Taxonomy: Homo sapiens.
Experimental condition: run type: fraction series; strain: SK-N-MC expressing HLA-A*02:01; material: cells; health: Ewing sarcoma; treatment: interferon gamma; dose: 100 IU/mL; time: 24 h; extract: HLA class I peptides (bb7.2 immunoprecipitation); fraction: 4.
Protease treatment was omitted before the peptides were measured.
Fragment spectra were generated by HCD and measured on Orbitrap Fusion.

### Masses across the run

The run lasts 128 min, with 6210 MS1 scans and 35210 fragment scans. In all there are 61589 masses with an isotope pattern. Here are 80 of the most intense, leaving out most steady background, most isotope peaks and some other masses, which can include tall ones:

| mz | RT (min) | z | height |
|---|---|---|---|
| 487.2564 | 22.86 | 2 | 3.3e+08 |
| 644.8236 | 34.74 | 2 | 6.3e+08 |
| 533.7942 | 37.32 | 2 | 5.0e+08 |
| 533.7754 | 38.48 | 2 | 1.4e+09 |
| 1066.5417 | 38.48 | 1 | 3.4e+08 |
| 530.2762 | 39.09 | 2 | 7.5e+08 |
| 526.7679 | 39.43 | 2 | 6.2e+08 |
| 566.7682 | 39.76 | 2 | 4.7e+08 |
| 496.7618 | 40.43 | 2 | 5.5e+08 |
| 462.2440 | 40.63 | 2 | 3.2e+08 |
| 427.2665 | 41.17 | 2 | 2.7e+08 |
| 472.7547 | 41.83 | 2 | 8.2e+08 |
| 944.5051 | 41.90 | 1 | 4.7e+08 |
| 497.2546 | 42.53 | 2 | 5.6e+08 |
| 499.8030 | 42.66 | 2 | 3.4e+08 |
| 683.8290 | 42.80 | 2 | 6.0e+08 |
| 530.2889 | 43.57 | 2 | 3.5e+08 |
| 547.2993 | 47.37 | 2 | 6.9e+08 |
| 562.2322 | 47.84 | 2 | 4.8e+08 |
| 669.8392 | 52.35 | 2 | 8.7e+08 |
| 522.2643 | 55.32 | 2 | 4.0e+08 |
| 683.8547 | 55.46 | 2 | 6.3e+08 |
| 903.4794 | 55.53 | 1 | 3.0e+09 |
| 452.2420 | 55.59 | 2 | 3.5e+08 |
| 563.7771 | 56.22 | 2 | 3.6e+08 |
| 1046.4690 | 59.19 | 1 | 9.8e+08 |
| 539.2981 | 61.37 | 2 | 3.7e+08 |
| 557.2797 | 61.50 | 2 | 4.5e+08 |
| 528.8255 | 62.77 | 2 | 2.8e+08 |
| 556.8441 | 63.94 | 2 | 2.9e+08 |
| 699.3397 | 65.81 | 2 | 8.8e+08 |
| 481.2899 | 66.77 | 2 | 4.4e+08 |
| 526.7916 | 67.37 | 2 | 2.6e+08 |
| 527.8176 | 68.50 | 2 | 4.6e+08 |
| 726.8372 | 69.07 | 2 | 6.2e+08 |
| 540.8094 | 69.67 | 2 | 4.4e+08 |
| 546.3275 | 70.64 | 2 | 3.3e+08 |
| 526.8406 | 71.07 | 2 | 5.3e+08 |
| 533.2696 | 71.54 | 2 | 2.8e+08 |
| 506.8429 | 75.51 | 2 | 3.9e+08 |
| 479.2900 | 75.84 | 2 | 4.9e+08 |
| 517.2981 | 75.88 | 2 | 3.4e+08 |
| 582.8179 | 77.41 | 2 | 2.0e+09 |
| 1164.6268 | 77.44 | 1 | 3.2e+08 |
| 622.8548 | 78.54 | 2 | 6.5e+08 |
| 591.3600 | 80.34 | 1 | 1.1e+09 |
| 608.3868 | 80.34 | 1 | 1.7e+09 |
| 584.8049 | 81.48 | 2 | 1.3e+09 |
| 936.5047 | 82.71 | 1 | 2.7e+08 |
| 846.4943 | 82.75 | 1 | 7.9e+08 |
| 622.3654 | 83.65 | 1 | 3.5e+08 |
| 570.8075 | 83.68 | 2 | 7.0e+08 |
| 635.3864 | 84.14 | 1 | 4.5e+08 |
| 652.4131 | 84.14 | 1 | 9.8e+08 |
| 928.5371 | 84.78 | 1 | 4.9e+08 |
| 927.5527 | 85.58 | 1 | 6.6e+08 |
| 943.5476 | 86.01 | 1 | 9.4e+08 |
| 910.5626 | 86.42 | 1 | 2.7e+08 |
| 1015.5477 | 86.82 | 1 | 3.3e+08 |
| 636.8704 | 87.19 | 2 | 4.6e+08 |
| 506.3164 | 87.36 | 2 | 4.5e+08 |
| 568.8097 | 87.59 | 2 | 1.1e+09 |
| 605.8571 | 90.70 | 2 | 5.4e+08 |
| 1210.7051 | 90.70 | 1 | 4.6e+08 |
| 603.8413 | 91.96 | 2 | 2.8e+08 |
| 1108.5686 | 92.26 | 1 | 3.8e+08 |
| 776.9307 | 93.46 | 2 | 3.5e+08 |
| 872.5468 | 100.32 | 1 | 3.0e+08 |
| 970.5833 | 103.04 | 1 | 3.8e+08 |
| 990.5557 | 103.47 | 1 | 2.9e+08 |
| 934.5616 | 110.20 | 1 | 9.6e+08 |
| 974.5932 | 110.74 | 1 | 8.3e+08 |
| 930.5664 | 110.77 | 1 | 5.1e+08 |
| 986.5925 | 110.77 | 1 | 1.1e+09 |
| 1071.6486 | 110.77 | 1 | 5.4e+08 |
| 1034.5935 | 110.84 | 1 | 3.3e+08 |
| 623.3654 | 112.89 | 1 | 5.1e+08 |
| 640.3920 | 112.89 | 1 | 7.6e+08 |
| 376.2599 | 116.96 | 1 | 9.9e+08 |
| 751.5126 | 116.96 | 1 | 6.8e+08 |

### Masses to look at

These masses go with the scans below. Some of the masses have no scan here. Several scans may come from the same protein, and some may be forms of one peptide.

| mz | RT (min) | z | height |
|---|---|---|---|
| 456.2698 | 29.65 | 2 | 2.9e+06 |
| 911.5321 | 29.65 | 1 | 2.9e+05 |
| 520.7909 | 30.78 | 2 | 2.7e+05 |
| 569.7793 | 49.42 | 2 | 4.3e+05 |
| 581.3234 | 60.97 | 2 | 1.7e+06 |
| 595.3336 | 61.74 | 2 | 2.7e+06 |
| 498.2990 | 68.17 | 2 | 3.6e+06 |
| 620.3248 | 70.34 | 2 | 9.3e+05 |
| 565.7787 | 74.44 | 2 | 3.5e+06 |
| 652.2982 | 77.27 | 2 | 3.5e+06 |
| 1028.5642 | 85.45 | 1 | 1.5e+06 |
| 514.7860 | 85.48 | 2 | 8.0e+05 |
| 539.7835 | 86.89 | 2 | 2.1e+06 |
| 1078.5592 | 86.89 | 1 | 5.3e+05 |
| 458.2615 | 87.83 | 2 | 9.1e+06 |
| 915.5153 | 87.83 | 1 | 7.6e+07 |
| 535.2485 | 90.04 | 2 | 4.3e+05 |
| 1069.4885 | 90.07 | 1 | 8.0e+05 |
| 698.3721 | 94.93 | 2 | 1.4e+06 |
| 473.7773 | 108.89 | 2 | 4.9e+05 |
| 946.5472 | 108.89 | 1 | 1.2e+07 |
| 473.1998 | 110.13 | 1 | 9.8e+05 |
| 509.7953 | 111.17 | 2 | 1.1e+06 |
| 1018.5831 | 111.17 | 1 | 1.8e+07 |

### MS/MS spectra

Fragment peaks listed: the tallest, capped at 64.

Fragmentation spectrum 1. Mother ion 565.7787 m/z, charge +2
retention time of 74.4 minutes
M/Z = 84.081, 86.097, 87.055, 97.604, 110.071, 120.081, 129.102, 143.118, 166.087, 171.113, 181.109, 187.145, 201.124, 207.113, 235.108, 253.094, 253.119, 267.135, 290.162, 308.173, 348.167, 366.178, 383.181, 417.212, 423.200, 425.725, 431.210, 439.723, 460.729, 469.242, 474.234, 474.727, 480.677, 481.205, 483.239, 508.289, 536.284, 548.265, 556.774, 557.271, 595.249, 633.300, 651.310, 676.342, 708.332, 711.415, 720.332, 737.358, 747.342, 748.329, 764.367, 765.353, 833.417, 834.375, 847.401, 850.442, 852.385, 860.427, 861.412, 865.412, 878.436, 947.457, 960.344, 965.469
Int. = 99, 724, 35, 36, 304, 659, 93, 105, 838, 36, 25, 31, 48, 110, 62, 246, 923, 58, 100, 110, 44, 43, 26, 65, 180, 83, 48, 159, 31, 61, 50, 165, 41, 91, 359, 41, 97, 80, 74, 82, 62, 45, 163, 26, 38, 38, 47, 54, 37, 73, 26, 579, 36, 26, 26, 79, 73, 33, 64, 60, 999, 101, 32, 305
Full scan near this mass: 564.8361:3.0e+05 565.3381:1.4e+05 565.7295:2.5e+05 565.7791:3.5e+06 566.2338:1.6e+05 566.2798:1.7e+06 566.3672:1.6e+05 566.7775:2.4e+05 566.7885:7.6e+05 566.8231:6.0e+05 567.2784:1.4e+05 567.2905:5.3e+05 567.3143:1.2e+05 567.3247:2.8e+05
Explained peaks:
| m/z | ion |
|---|---|
| 166.087 | y1 +F |
| 253.119 | y2 +S |
| 171.113 | b2 +GI |
| 308.173 | b3 +H |
| 423.200 | b4 +D |
| 536.284 | b5 +L |
| 651.310 | b6 +D |
| 765.353 | b7 +N |
| 383.181 | b7++ |
| 878.436 | b8 +I |
| 439.723 | b8++ |
| 965.469 | b9 +S |
| 483.239 | b9++ |
| 235.108 | y2-H2O |
| 290.162 | b3-H2O |
| 633.300 | b6-H2O |
| 747.342 | b7-H2O |
| 748.329 | b7-NH3 |
| 860.427 | b8-H2O |
| 861.412 | b8-NH3 |
| 431.210 | b8-NH3++ |
| 947.457 | b9-H2O |
| 474.234 | b9-H2O++ |
| 474.727 | b9-NH3++ |
| 143.118 | a2 |
| 508.289 | a5 |
| 737.358 | a7 |
| 850.442 | a8 |
| 556.774 | precursor-H2O++ |
| 557.271 | precursor-NH3++ |
| 201.124 | internal IS |
| 253.094 | internal HD |
| 366.178 | internal IHD |
| 481.205 | internal HDLD |
| 86.097 | immonium L/I |
| 87.055 | immonium N |
| 110.071 | immonium H |
| 120.081 | immonium F |
Candidate: GIHDLDNISF
Confidence: 99%

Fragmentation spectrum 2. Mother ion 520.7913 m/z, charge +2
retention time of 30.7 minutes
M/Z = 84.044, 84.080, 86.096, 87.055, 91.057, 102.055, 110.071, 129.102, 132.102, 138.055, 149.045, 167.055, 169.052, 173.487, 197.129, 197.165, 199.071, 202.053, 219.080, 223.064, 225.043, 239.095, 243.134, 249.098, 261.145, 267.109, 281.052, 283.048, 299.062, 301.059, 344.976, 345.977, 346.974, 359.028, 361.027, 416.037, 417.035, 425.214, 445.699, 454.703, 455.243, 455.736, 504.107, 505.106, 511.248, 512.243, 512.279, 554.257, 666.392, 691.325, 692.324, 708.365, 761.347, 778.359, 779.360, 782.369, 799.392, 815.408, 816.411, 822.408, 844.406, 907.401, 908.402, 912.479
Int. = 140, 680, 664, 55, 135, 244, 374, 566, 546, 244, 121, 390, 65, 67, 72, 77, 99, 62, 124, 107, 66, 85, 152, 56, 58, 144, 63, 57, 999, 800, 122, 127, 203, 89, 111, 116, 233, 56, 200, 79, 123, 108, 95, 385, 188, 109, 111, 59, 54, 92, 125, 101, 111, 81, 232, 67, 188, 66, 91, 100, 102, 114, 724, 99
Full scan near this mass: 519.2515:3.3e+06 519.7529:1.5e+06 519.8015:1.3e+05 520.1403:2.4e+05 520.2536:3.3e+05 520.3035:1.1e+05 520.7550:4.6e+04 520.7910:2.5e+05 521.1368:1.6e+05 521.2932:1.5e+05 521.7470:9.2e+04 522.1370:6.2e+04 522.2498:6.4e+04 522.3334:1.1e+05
Explained peaks:
| m/z | ion |
|---|---|
| 132.102 | y1 +L |
| 261.145 | y2 +E |
| 799.392 | y7 |
| 912.479 | y8 +I |
| 666.392 | b6 |
| 455.243 | b8++ +NE |
| 243.134 | y2-H2O |
| 782.369 | y7-NH3 |
| 512.279 | precursor-NH3++ |
| 425.214 | internal ISHS |
| 84.044 | immonium E-H2O |
| 84.080 | immonium K-NH3 |
| 86.096 | immonium L/I |
| 87.055 | immonium N |
| 102.055 | immonium E |
| 110.071 | immonium H |
Candidate: KISHSLNEL
Confidence: 90%

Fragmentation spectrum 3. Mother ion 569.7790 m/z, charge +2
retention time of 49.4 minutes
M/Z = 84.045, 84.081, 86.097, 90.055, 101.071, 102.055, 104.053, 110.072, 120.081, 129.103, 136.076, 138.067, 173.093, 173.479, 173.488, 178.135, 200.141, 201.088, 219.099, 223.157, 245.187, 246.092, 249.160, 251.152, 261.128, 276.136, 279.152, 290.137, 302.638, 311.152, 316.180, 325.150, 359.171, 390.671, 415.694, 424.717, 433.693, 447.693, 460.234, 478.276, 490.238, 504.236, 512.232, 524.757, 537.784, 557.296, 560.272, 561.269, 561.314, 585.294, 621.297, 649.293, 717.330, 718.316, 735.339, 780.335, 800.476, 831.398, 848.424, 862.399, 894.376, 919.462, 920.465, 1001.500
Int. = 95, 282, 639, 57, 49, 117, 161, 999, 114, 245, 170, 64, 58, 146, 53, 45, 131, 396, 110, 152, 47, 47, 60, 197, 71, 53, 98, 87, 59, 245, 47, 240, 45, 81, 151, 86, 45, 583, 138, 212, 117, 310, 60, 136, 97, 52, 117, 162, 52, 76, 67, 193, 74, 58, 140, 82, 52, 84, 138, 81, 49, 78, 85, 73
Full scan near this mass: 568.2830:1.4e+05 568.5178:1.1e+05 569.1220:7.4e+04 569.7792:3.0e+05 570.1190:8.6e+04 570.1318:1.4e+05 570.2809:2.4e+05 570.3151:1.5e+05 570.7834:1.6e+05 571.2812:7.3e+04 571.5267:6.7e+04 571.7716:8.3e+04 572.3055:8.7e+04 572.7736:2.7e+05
Explained peaks:
| m/z | ion |
|---|---|
| 245.187 | y2 +LL |
| 1001.500 | y8 |
| 251.152 | b2 +HL |
| 512.232 | b4 +M[Oxidation]N |
| 649.293 | b5 +H |
| 325.150 | b5++ |
| 780.335 | b6 +M |
| 390.671 | b6++ |
| 894.376 | b7 +N |
| 447.693 | b7++ |
| 504.236 | b8++ +L |
| 585.294 | b5-CH4SO |
| 223.157 | a2 |
| 621.297 | a5 |
| 537.784 | precursor-CH4SO++ |
| 561.269 | precursor-NH3++ |
| 246.092 | internal MN |
| 261.128 | internal LM[Oxidation] |
| 86.097 | immonium L/I |
| 104.053 | immonium M |
| 110.072 | immonium H |
Candidate: HLM[Oxidation]NHMNLL
Confidence: 99%

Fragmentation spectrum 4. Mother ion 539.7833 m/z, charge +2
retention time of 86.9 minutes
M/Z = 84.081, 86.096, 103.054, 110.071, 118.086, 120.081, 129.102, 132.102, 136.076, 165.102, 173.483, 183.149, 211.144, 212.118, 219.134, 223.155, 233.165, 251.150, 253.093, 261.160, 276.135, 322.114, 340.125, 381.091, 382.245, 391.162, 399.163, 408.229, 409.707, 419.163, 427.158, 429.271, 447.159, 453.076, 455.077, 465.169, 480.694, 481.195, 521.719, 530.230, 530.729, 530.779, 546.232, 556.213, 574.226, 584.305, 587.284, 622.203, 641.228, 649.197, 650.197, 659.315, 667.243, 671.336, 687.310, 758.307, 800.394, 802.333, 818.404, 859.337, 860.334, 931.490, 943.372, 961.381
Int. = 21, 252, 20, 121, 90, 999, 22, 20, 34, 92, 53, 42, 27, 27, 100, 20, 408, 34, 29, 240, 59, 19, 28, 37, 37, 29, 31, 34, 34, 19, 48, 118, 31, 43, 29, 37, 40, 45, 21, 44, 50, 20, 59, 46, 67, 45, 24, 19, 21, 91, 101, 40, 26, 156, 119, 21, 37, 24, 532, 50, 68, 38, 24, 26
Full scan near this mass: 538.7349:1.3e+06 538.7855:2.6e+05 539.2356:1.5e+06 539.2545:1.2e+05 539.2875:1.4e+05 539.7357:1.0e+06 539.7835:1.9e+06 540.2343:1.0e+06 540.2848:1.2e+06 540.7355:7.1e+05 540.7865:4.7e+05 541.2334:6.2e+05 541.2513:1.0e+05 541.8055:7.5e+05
Explained peaks:
| m/z | ion |
|---|---|
| 132.102 | y1 +I |
| 382.245 | y3 +HL |
| 584.305 | y5 +SD |
| 671.336 | y6 +S |
| 818.404 | y7 +F |
| 409.707 | y7++ |
| 931.490 | y8 +L |
| 261.160 | b2 +FL |
| 408.229 | b3 +F |
| 800.394 | y7-H2O |
| 233.165 | a2 |
| 530.779 | precursor-H2O++ |
| 223.155 | internal HL-CO |
| 251.150 | internal HL |
| 253.093 | internal DH |
| 322.114 | internal SDH-H2O |
| 340.125 | internal SDH |
| 427.158 | internal SSDH |
| 86.096 | immonium L/I |
| 110.071 | immonium H |
| 120.081 | immonium F |
Candidate: FLFSSDHLI
Confidence: 99%

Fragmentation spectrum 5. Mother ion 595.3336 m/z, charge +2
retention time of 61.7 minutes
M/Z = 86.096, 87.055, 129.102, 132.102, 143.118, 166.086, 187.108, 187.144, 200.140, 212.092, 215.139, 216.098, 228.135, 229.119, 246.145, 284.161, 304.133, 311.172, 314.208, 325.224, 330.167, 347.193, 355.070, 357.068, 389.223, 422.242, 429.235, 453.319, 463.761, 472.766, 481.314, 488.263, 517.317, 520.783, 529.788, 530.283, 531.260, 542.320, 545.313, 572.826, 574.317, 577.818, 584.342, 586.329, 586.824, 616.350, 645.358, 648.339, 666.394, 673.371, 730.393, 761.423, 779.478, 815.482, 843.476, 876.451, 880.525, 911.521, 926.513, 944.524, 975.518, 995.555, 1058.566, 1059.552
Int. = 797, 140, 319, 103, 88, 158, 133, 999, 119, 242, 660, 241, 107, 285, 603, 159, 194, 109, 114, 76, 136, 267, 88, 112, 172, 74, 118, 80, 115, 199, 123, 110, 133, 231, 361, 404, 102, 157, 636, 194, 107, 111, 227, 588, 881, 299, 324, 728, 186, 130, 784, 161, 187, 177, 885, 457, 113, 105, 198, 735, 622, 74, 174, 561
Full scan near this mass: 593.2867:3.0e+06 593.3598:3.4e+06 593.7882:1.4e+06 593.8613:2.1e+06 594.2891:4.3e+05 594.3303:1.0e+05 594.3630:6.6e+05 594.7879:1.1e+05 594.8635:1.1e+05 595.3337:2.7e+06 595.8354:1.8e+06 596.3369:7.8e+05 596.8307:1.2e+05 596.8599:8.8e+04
Explained peaks:
| m/z | ion |
|---|---|
| 132.102 | y1 +L |
| 246.145 | y2 +N |
| 347.193 | y3 +T |
| 574.317 | y6 +GGL |
| 645.358 | y7 +A |
| 389.223 | b3 +KIM[Oxidation] |
| 545.313 | b5 +GV |
| 616.350 | b6 +A |
| 673.371 | b7 +G |
| 730.393 | b8 +G |
| 843.476 | b9 +L |
| 422.242 | b9++ |
| 944.524 | b10 +T |
| 472.766 | b10++ |
| 1058.566 | b11 +N |
| 529.788 | b11++ |
| 228.135 | y2-H2O |
| 229.119 | y2-NH3 |
| 330.167 | y3-NH3 |
| 325.224 | b3-CH4SO |
| 481.314 | b5-CH4SO |
| 666.394 | b8-CH4SO |
| 779.478 | b9-CH4SO |
| 880.525 | b10-CH4SO |
| 926.513 | b10-H2O |
| 463.761 | b10-H2O++ |
| 520.783 | b11-H2O++ |
| 517.317 | a5 |
| 815.482 | a9 |
| 586.329 | precursor-H2O++ |
| 586.824 | precursor-NH3++ |
| 216.098 | internal TN |
| 304.133 | internal M[Oxidation]GV |
| 86.096 | immonium L/I |
| 87.055 | immonium N |
Candidate: KIM[Oxidation]GVAGGLTNL
Confidence: 99%
Probably co-isolated: TLVDLPGM[Oxidation]TKV (2+), giving b2 215.139, b3 314.208, b4 429.235, b5 542.320, y6 648.339, y7 761.423, y8 876.451, y9 975.518

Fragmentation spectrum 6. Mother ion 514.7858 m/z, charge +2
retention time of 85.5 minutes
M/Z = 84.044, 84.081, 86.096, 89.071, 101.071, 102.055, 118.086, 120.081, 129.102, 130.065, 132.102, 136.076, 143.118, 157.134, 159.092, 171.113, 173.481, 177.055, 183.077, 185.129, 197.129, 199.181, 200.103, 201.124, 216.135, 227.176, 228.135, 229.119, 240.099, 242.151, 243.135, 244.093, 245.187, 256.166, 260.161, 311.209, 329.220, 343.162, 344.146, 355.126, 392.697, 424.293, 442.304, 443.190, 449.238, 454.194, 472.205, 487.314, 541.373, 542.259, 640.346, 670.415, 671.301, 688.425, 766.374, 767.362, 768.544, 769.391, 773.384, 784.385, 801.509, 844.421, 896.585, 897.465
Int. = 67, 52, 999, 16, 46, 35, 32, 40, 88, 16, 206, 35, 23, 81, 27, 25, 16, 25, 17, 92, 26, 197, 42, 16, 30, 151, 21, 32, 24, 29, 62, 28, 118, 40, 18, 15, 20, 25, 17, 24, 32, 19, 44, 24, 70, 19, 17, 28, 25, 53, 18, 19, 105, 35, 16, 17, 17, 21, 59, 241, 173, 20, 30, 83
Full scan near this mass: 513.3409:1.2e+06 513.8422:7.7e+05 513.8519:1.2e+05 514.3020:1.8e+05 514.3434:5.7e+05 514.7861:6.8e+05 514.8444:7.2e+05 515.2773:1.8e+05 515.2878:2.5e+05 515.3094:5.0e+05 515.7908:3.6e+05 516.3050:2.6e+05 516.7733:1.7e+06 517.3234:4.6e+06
Explained peaks:
| m/z | ion |
|---|---|
| 132.102 | y1 +L |
| 245.187 | y2 +L |
| 487.314 | y4 +EI |
| 200.103 | b2 +AQ |
| 443.190 | b4 +QD |
| 542.259 | b5 +V |
| 671.301 | b6 +E |
| 784.385 | b7 +I |
| 897.465 | b8 +L |
| 227.176 | y2-H2O |
| 183.077 | b2-NH3 |
| 766.374 | b7-H2O |
| 767.362 | b7-NH3 |
| 201.124 | internal VE-CO |
| 229.119 | internal VE |
| 243.135 | internal EI |
| 244.093 | internal QD |
| 343.162 | internal QDV |
| 344.146 | internal DVE |
| 472.205 | internal QDVE |
| 84.044 | immonium E-H2O |
| 86.096 | immonium L/I |
| 101.071 | immonium Q |
| 102.055 | immonium E |
Candidate: AQQDVEILL
Confidence: 95%

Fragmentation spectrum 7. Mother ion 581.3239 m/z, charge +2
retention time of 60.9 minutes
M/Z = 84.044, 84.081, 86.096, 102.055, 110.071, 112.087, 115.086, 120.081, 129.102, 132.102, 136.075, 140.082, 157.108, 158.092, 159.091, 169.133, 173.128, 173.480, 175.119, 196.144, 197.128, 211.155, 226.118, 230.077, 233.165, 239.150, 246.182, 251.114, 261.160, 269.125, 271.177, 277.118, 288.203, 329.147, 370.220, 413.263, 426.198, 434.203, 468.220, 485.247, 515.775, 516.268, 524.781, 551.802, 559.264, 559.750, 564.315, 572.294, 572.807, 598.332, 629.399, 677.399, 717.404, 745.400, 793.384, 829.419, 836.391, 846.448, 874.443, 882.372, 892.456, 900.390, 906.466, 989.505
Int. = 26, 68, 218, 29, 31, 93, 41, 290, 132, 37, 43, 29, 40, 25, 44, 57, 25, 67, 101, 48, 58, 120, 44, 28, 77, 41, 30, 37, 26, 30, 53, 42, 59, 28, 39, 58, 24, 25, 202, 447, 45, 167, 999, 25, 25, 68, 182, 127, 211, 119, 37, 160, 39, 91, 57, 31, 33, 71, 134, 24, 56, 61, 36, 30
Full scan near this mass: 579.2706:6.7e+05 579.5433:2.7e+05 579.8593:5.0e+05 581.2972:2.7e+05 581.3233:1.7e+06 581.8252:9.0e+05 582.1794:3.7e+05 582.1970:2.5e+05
Explained peaks:
| m/z | ion |
|---|---|
| 175.119 | y1 +R |
| 564.315 | y4 +IEF |
| 677.399 | y5 +L |
| 906.466 | y7 +ND |
| 370.220 | b3 +RVN |
| 485.247 | b4 +D |
| 598.332 | b5 +L |
| 157.108 | y1-H2O |
| 158.092 | y1-NH3 |
| 434.203 | y3-NH3 |
| 239.150 | b2-NH3 |
| 468.220 | b4-NH3 |
| 572.807 | precursor-NH3++ |
| 329.147 | internal VND |
| 84.044 | immonium E-H2O |
| 86.096 | immonium L/I |
| 102.055 | immonium E |
| 112.087 | immonium R-NH3 |
| 120.081 | immonium F |
Candidate: RVNDLIEFR
Confidence: 99%

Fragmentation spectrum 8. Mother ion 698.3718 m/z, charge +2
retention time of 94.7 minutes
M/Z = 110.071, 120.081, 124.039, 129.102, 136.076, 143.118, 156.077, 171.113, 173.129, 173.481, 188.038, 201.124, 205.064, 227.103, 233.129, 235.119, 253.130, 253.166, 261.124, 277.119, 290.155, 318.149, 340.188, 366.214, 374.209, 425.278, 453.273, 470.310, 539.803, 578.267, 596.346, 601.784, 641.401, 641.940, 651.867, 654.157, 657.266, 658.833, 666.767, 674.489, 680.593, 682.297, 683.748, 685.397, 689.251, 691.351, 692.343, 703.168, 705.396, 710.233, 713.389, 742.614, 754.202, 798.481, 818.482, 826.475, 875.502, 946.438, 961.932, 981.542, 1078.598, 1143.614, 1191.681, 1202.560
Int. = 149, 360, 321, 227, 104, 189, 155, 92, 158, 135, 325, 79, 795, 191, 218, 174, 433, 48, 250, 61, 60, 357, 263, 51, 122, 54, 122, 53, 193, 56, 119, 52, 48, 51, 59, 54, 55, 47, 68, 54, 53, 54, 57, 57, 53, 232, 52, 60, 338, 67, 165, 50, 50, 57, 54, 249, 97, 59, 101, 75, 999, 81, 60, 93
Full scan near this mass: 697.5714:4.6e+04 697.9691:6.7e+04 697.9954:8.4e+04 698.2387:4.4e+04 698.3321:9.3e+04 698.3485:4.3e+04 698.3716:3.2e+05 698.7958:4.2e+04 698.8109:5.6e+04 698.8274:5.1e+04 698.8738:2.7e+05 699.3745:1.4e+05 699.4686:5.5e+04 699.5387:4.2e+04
Explained peaks:
| m/z | ion |
|---|---|
| 156.077 | y1 +H |
| 253.130 | y2 +P |
| 366.214 | y3 +I |
| 705.396 | y6 +PEL |
| 818.482 | y7 +L |
| 981.542 | y8 +Y |
| 1078.598 | y9 +P |
| 539.803 | y9++ |
| 1191.681 | y10 +I |
| 596.346 | y10++ |
| 205.064 | b2 +GM[Oxidation] |
| 318.149 | b3 +I |
| 578.267 | b5 +PY |
| 691.351 | b6 +L |
| 1143.614 | b10 |
| 235.119 | y2-H2O |
| 290.155 | a3 |
| 227.103 | internal PE |
| 233.129 | internal PY-CO |
| 261.124 | internal PY |
| 340.188 | internal LPE |
| 374.209 | internal IPY |
| 453.273 | internal LPEL |
| 713.389 | internal PYLPEL |
| 110.071 | immonium H |
| 136.076 | immonium Y |
Candidate: GM[Oxidation]IPYLPELIPH
Confidence: 99%

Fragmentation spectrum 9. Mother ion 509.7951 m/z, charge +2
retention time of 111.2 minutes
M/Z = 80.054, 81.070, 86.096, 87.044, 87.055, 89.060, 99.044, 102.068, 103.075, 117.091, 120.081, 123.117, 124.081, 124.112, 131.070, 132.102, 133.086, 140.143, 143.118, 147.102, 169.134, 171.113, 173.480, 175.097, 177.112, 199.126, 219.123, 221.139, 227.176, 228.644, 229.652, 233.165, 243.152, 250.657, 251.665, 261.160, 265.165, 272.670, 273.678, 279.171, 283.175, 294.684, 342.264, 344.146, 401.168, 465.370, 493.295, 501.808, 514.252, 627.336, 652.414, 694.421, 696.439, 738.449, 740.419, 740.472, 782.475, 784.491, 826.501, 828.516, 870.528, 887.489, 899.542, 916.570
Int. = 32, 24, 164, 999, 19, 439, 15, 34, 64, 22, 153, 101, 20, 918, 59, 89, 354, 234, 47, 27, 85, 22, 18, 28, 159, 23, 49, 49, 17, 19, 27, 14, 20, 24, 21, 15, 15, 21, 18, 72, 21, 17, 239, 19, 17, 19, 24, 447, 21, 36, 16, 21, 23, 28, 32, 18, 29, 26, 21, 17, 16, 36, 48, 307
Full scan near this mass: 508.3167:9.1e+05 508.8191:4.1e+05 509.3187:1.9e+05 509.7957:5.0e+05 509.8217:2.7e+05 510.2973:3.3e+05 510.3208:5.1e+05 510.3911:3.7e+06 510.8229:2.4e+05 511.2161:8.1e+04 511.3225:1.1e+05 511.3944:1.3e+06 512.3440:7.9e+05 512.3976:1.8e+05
Explained peaks:
| m/z | ion |
|---|---|
| 132.102 | y1 +L |
| 279.171 | y2 +F |
| 171.113 | b2 +GL |
| 401.168 | b4 +DD |
| 514.252 | b5 +L |
| 627.336 | b6 +L |
| 740.419 | b7 +L |
| 887.489 | b8 +F |
| 261.160 | y2-H2O |
| 143.118 | a2 |
| 86.096 | immonium L/I |
| 120.081 | immonium F |
Candidate: GLDDLLLFL
Confidence: 90%

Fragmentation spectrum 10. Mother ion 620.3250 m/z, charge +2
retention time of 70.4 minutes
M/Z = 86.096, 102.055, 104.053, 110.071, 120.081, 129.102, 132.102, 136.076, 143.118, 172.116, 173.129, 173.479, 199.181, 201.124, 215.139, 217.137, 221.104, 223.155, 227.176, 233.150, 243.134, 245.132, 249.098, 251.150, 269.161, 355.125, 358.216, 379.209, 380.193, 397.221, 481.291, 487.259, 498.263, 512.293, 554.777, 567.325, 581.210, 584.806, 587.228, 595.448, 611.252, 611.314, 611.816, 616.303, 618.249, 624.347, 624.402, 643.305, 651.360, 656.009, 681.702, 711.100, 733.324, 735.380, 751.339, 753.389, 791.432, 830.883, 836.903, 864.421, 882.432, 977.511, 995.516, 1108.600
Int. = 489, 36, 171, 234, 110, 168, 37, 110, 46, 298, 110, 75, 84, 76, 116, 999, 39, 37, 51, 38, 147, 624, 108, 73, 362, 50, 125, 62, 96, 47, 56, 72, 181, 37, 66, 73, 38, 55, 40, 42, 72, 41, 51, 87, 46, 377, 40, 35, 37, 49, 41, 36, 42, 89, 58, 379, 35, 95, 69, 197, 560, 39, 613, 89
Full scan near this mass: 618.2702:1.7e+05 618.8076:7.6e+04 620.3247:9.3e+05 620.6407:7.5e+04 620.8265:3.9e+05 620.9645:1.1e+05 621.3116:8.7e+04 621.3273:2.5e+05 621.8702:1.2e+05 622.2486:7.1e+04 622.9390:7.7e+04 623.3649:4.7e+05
Explained peaks:
| m/z | ion |
|---|---|
| 132.102 | y1 +L |
| 269.161 | y2 +H |
| 397.221 | y3 +Q |
| 567.325 | y5 +GL |
| 624.347 | y6 +G |
| 753.389 | y7 +E |
| 882.432 | y8 +E |
| 995.516 | y9 +I |
| 498.263 | y9++ |
| 1108.600 | y10 +L |
| 245.132 | b2 +ML |
| 358.216 | b3 +I |
| 487.259 | b4 +E |
| 616.303 | b5 +E |
| 554.777 | b10++ |
| 251.150 | y2-H2O |
| 379.209 | y3-H2O |
| 380.193 | y3-NH3 |
| 735.380 | y7-H2O |
| 864.421 | y8-H2O |
| 977.511 | y9-H2O |
| 217.137 | a2 |
| 611.314 | precursor-H2O++ |
| 611.816 | precursor-NH3++ |
| 199.181 | internal LI-CO |
| 215.139 | internal IE-CO |
| 227.176 | internal LI |
| 243.134 | internal IE |
| 86.096 | immonium L/I |
| 102.055 | immonium E |
| 104.053 | immonium M |
| 110.071 | immonium H |
Candidate: MLIEEGGLQHL
Confidence: 99%

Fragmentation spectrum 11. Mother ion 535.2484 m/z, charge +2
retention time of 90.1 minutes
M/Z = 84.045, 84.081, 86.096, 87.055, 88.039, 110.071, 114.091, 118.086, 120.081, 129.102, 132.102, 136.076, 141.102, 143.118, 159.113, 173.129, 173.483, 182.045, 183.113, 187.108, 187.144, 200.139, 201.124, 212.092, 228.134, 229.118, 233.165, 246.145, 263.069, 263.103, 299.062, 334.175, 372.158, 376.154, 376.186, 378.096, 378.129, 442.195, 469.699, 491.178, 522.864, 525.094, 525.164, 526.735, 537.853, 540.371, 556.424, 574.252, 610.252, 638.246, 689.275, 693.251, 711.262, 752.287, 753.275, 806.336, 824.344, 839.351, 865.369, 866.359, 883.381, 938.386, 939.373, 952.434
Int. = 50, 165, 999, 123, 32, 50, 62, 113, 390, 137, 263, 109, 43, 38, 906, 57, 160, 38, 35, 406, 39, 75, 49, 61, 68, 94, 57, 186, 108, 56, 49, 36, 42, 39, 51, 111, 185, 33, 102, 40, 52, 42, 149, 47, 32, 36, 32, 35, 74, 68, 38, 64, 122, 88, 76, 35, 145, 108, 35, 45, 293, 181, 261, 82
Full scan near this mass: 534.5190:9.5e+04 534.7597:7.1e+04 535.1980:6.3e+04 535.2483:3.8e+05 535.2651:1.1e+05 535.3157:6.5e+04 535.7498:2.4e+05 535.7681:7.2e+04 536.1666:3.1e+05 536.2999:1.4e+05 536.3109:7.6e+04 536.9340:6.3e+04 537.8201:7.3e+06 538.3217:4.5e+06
Explained peaks:
| m/z | ion |
|---|---|
| 132.102 | y1 +L |
| 246.145 | y2 +N |
| 883.381 | y7 |
| 187.108 | b2 +SV |
| 334.175 | b3 +F |
| 711.262 | b6 +DDM[Oxidation] |
| 824.344 | b7 +I |
| 938.386 | b8 +N |
| 114.091 | y1-H2O |
| 228.134 | y2-H2O |
| 229.118 | y2-NH3 |
| 865.369 | y7-H2O |
| 866.359 | y7-NH3 |
| 693.251 | b6-H2O |
| 806.336 | b7-H2O |
| 159.113 | a2 |
| 526.735 | precursor-NH3++ |
| 263.069 | internal DM[Oxidation] |
| 263.103 | internal FD |
| 376.154 | internal DM[Oxidation]I |
| 378.096 | internal DDM[Oxidation] |
| 378.129 | internal FDD |
| 491.178 | internal DDM[Oxidation]I |
| 525.164 | internal FDDM[Oxidation] |
| 86.096 | immonium L/I |
| 87.055 | immonium N |
| 88.039 | immonium D |
| 120.081 | immonium F |
Candidate: SVFDDM[Oxidation]INL
Confidence: 99%

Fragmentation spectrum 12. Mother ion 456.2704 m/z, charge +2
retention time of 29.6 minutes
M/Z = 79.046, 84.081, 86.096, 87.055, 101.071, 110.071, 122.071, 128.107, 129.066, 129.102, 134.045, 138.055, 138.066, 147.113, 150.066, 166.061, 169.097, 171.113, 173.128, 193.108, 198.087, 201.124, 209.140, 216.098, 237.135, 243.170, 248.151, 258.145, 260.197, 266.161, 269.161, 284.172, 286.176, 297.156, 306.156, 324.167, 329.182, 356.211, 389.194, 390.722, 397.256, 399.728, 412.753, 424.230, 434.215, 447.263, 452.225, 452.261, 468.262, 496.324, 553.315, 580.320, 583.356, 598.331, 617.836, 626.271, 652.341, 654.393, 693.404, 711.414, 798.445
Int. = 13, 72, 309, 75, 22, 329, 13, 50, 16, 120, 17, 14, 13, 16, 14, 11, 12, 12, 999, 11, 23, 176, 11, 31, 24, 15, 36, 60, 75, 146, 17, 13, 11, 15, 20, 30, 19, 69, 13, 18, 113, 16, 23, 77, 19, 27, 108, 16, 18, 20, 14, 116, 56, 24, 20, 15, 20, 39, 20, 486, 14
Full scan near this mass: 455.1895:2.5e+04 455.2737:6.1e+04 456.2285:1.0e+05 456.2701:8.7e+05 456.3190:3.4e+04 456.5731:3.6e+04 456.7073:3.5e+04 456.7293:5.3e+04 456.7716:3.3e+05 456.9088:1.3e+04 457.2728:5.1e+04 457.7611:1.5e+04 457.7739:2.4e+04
Explained peaks:
| m/z | ion |
|---|---|
| 260.197 | y2 +KI |
| 397.256 | y3 +H |
| 496.324 | y4 +V |
| 583.356 | y5 +S |
| 654.393 | y6 +A |
| 711.414 | y7 +G |
| 356.211 | y7++ |
| 412.753 | y8++ +L |
| 201.124 | b2 +SL |
| 258.145 | b3 +G |
| 329.182 | b4 +A |
| 652.341 | b7 +SVH |
| 390.722 | b8++ +K |
| 243.170 | y2-NH3 |
| 693.404 | y7-H2O |
| 173.128 | a2 |
| 447.263 | precursor-H2O++ |
| 101.071 | internal GA-CO |
| 129.066 | internal GA |
| 171.113 | internal LG |
| 198.087 | internal GAS-H2O |
| 209.140 | internal VH-CO |
| 216.098 | internal GAS |
| 237.135 | internal VH |
| 266.161 | internal HK |
| 306.156 | internal SVH-H2O |
| 324.167 | internal SVH |
| 452.261 | internal SVHK |
| 84.081 | immonium K-NH3 |
| 86.096 | immonium L/I |
| 110.071 | immonium H |
Candidate: SLGASVHKI
Confidence: 99%

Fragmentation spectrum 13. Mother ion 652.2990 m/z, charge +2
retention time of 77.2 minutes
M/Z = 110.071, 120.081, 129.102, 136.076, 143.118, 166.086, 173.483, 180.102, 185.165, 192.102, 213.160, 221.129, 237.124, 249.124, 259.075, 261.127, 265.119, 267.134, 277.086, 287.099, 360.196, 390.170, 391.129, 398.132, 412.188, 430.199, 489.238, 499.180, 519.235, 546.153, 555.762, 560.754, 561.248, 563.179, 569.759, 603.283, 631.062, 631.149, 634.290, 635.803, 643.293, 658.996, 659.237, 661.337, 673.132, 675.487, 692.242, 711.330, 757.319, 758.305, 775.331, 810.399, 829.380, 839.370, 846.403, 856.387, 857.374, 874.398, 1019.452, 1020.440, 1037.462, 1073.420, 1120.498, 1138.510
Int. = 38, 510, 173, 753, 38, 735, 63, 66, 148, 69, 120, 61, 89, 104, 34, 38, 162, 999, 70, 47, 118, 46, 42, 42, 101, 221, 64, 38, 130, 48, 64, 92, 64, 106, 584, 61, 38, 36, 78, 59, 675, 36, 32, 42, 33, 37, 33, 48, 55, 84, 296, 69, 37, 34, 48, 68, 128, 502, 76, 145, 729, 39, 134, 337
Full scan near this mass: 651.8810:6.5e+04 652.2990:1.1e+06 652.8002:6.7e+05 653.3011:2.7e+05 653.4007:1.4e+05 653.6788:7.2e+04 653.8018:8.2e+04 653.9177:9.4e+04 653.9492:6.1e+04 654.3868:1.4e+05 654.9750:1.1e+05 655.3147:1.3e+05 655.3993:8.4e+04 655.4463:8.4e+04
Explained peaks:
| m/z | ion |
|---|---|
| 166.086 | y1 +F |
| 267.134 | y2 +T |
| 430.199 | y3 +Y |
| 213.160 | b2 +VL |
| 360.196 | b3 +M[Oxidation] |
| 489.238 | b4 +E |
| 603.283 | b5 +N |
| 775.331 | b7 +GD |
| 874.398 | b8 +V |
| 1037.462 | b9 +Y |
| 1138.510 | b10 +T |
| 249.124 | y2-H2O |
| 412.188 | y3-H2O |
| 1073.420 | y9-H2O |
| 711.330 | b7-CH4SO |
| 757.319 | b7-H2O |
| 758.305 | b7-NH3 |
| 810.399 | b8-CH4SO |
| 856.387 | b8-H2O |
| 857.374 | b8-NH3 |
| 1019.452 | b9-H2O |
| 1020.440 | b9-NH3 |
| 1120.498 | b10-H2O |
| 185.165 | a2 |
| 846.403 | a8 |
| 643.293 | precursor-H2O++ |
| 237.124 | internal YT-CO |
| 259.075 | internal M[Oxidation]E-H2O |
| 261.127 | internal LM[Oxidation] |
| 265.119 | internal YT |
| 277.086 | internal M[Oxidation]E |
| 287.099 | internal NGD |
| 390.170 | internal LM[Oxidation]E |
| 391.129 | internal M[Oxidation]EN |
| 120.081 | immonium F |
| 136.076 | immonium Y |
Candidate: VLM[Oxidation]ENGDVYTF
Confidence: 99%

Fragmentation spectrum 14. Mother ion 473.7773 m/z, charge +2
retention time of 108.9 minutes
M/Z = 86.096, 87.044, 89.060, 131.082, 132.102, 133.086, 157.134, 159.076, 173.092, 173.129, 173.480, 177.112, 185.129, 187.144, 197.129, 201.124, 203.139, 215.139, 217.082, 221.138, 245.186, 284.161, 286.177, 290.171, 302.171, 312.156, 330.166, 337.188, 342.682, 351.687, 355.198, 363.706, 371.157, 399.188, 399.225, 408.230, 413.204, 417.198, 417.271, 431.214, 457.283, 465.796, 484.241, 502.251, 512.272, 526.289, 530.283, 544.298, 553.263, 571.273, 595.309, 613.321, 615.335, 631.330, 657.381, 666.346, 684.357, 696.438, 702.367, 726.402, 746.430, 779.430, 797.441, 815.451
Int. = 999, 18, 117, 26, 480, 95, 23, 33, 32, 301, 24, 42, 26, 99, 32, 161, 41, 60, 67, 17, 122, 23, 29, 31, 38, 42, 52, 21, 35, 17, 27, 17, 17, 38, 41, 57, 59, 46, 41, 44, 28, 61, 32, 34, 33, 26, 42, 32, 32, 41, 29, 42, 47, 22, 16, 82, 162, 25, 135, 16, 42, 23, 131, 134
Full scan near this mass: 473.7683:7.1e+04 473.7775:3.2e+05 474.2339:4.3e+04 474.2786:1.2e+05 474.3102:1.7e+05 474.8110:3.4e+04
Explained peaks:
| m/z | ion |
|---|---|
| 132.102 | y1 +L |
| 245.186 | y2 +L |
| 417.271 | y4 +TA |
| 746.430 | y7 +TDI |
| 201.124 | b2 +SI |
| 302.171 | b3 +T |
| 417.198 | b4 +D |
| 530.283 | b5 +I |
| 631.330 | b6 +T |
| 702.367 | b7 +A |
| 815.451 | b8 +L |
| 284.161 | b3-H2O |
| 399.188 | b4-H2O |
| 512.272 | b5-H2O |
| 613.321 | b6-H2O |
| 684.357 | b7-H2O |
| 797.441 | b8-H2O |
| 173.129 | a2 |
| 157.134 | internal AL-CO |
| 173.092 | internal TA |
| 185.129 | internal AL |
| 187.144 | internal IT-CO |
| 197.129 | internal IT-H2O |
| 215.139 | internal IT |
| 217.082 | internal TD |
| 286.177 | internal ITA |
| 312.156 | internal ITD-H2O |
| 330.166 | internal ITD |
| 431.214 | internal TDIT |
| 86.096 | immonium L/I |
Candidate: SITDITALL
Confidence: 99%

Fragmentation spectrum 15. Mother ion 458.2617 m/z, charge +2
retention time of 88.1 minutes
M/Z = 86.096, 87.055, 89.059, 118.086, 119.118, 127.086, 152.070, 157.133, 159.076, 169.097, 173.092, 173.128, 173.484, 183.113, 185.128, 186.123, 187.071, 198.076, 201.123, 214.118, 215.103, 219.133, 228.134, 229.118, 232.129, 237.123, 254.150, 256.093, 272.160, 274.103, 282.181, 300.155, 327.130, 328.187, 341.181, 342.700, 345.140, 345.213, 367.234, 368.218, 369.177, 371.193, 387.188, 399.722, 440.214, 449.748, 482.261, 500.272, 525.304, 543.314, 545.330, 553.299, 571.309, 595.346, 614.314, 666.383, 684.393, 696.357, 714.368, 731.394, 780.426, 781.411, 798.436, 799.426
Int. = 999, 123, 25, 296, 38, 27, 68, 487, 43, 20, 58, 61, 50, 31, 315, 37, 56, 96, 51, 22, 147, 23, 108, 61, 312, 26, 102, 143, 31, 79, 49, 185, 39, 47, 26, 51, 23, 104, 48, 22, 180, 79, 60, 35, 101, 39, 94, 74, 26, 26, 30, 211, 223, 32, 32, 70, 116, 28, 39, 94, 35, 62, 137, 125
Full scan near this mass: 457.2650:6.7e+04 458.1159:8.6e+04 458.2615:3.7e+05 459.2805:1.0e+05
Explained peaks:
| m/z | ion |
|---|---|
| 118.086 | y1 +V |
| 232.129 | y2 +N |
| 345.213 | y3 +L |
| 545.330 | y5 +SI |
| 731.394 | y7 +DA |
| 185.128 | b2 +AL |
| 300.155 | b3 +D |
| 371.193 | b4 +A |
| 571.309 | b6 +SI |
| 684.393 | b7 +L |
| 798.436 | b8 +N |
| 214.118 | y2-H2O |
| 215.103 | y2-NH3 |
| 328.187 | y3-NH3 |
| 714.368 | y7-NH3 |
| 440.214 | b5-H2O |
| 553.299 | b6-H2O |
| 666.383 | b7-H2O |
| 780.426 | b8-H2O |
| 781.411 | b8-NH3 |
| 157.133 | a2 |
| 272.160 | a3 |
| 543.314 | a6 |
| 449.748 | precursor-NH3++ |
| 159.076 | internal AS |
| 173.128 | internal SI-CO |
| 183.113 | internal SI-H2O |
| 187.071 | internal DA |
| 201.123 | internal SI |
| 228.134 | internal LN |
| 229.118 | internal LD |
| 256.093 | internal DAS-H2O |
| 274.103 | internal DAS |
| 387.188 | internal LDAS |
| 86.096 | immonium L/I |
| 87.055 | immonium N |
Candidate: ALDASILNV
Confidence: 99%

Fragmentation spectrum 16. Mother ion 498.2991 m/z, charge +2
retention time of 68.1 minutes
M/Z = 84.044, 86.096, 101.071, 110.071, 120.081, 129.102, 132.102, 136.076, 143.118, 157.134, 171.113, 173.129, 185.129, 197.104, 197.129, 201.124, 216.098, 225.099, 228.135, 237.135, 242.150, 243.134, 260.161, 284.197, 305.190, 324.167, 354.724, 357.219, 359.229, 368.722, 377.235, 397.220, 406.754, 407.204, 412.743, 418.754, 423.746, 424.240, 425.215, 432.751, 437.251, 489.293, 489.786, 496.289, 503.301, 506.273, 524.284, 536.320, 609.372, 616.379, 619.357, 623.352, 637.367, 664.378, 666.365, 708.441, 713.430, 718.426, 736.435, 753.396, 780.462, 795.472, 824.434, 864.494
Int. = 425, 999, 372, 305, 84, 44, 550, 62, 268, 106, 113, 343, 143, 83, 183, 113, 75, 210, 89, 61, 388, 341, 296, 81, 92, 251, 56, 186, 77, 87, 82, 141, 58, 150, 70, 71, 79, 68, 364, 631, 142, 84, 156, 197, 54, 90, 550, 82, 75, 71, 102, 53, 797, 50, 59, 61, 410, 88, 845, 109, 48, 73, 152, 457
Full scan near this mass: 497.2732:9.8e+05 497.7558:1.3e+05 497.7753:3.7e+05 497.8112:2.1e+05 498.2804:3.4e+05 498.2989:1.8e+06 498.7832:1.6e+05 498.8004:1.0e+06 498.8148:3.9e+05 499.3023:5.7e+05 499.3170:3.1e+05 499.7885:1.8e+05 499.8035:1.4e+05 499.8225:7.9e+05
Explained peaks:
| m/z | ion |
|---|---|
| 132.102 | y1 +L |
| 260.161 | y2 +Q |
| 359.229 | y3 +V |
| 708.441 | y6 +HVL |
| 354.724 | y6++ |
| 795.472 | y7 +S |
| 201.124 | b2 +SI |
| 425.215 | b4 +SH |
| 524.284 | b5 +V |
| 637.367 | b6 +L |
| 736.435 | b7 +V |
| 368.722 | b7++ |
| 864.494 | b8 +Q |
| 432.751 | b8++ |
| 242.150 | y2-H2O |
| 243.134 | y2-NH3 |
| 407.204 | b4-H2O |
| 506.273 | b5-H2O |
| 619.357 | b6-H2O |
| 718.426 | b7-H2O |
| 423.746 | b8-H2O++ |
| 424.240 | b8-NH3++ |
| 173.129 | a2 |
| 397.220 | a4 |
| 496.289 | a5 |
| 609.372 | a6 |
| 489.293 | precursor-H2O++ |
| 489.786 | precursor-NH3++ |
| 197.104 | internal SH-CO |
| 225.099 | internal SH |
| 228.135 | internal VQ |
| 237.135 | internal HV |
| 324.167 | internal SHV |
| 437.251 | internal ISHV |
| 84.044 | immonium Q-NH3 |
| 86.096 | immonium L/I |
| 101.071 | immonium Q |
| 110.071 | immonium H |
Candidate: SISHVLVQL
Confidence: 99%

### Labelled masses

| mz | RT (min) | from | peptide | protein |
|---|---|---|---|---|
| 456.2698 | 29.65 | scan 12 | SLGASVHKI | ADSL |
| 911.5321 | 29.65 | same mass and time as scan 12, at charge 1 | SLGASVHKI | ADSL |
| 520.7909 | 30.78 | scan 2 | KISHSLNEL | - |
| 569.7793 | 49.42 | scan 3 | HLM[Oxidation]NHMNLL | UTP25 |
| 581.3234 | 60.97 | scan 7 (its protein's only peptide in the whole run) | RVNDLIEFR | DNAH5 (rests on one peptide) |
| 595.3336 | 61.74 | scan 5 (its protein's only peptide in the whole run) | KIM[Oxidation]GVAGGLTNL | PRPF31 (rests on one peptide) |
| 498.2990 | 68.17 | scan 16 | SISHVLVQL | UTP25 |
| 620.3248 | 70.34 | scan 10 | MLIEEGGLQHL | ZYG11B |
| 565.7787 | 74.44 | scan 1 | GIHDLDNISF | PSMB2 |
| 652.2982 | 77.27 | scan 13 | VLM[Oxidation]ENGDVYTF | MYCBP2 |
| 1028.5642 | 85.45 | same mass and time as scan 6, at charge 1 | AQQDVEILL | RINT1 |
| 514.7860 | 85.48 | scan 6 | AQQDVEILL | RINT1 |
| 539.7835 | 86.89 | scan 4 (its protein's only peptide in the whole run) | FLFSSDHLI | MYO1B (rests on one peptide) |
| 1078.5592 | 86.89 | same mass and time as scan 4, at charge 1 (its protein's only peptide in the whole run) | FLFSSDHLI | MYO1B (rests on one peptide) |
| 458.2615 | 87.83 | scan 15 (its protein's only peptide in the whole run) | ALDASILNV | RGS12 (rests on one peptide) |
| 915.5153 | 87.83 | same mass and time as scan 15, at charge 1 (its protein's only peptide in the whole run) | ALDASILNV | RGS12 (rests on one peptide) |
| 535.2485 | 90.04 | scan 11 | SVFDDM[Oxidation]INL | RINT1 |
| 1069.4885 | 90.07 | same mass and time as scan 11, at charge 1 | SVFDDM[Oxidation]INL | RINT1 |
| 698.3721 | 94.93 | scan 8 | GM[Oxidation]IPYLPELIPH | TNPO1 |
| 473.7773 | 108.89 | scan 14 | SITDITALL | ZYG11B |
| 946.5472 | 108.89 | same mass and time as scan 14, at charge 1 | SITDITALL | ZYG11B |
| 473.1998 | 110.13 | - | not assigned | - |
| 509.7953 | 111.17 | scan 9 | GLDDLLLFL | TIMELESS |
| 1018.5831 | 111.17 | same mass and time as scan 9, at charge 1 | GLDDLLLFL | TIMELESS |

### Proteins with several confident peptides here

- Scans 3 and 16: 2 peptides of U3 small nucleolar RNA-associated protein 25 homolog (UTP25, Q68CQ4). These scans cover residues 496-504 and 567-575 of its 756 residues.
- Scans 6 and 11: 2 peptides of RAD50-interacting protein 1 (RINT1, Q6NUQ1). These scans cover residues 590-598 and 773-781 of its 792 residues.
- Scans 10 and 14: 2 peptides of Protein zyg-11 homolog B (ZYG11B, Q9C0D3). These scans cover residues 197-205 and 688-698 of its 744 residues.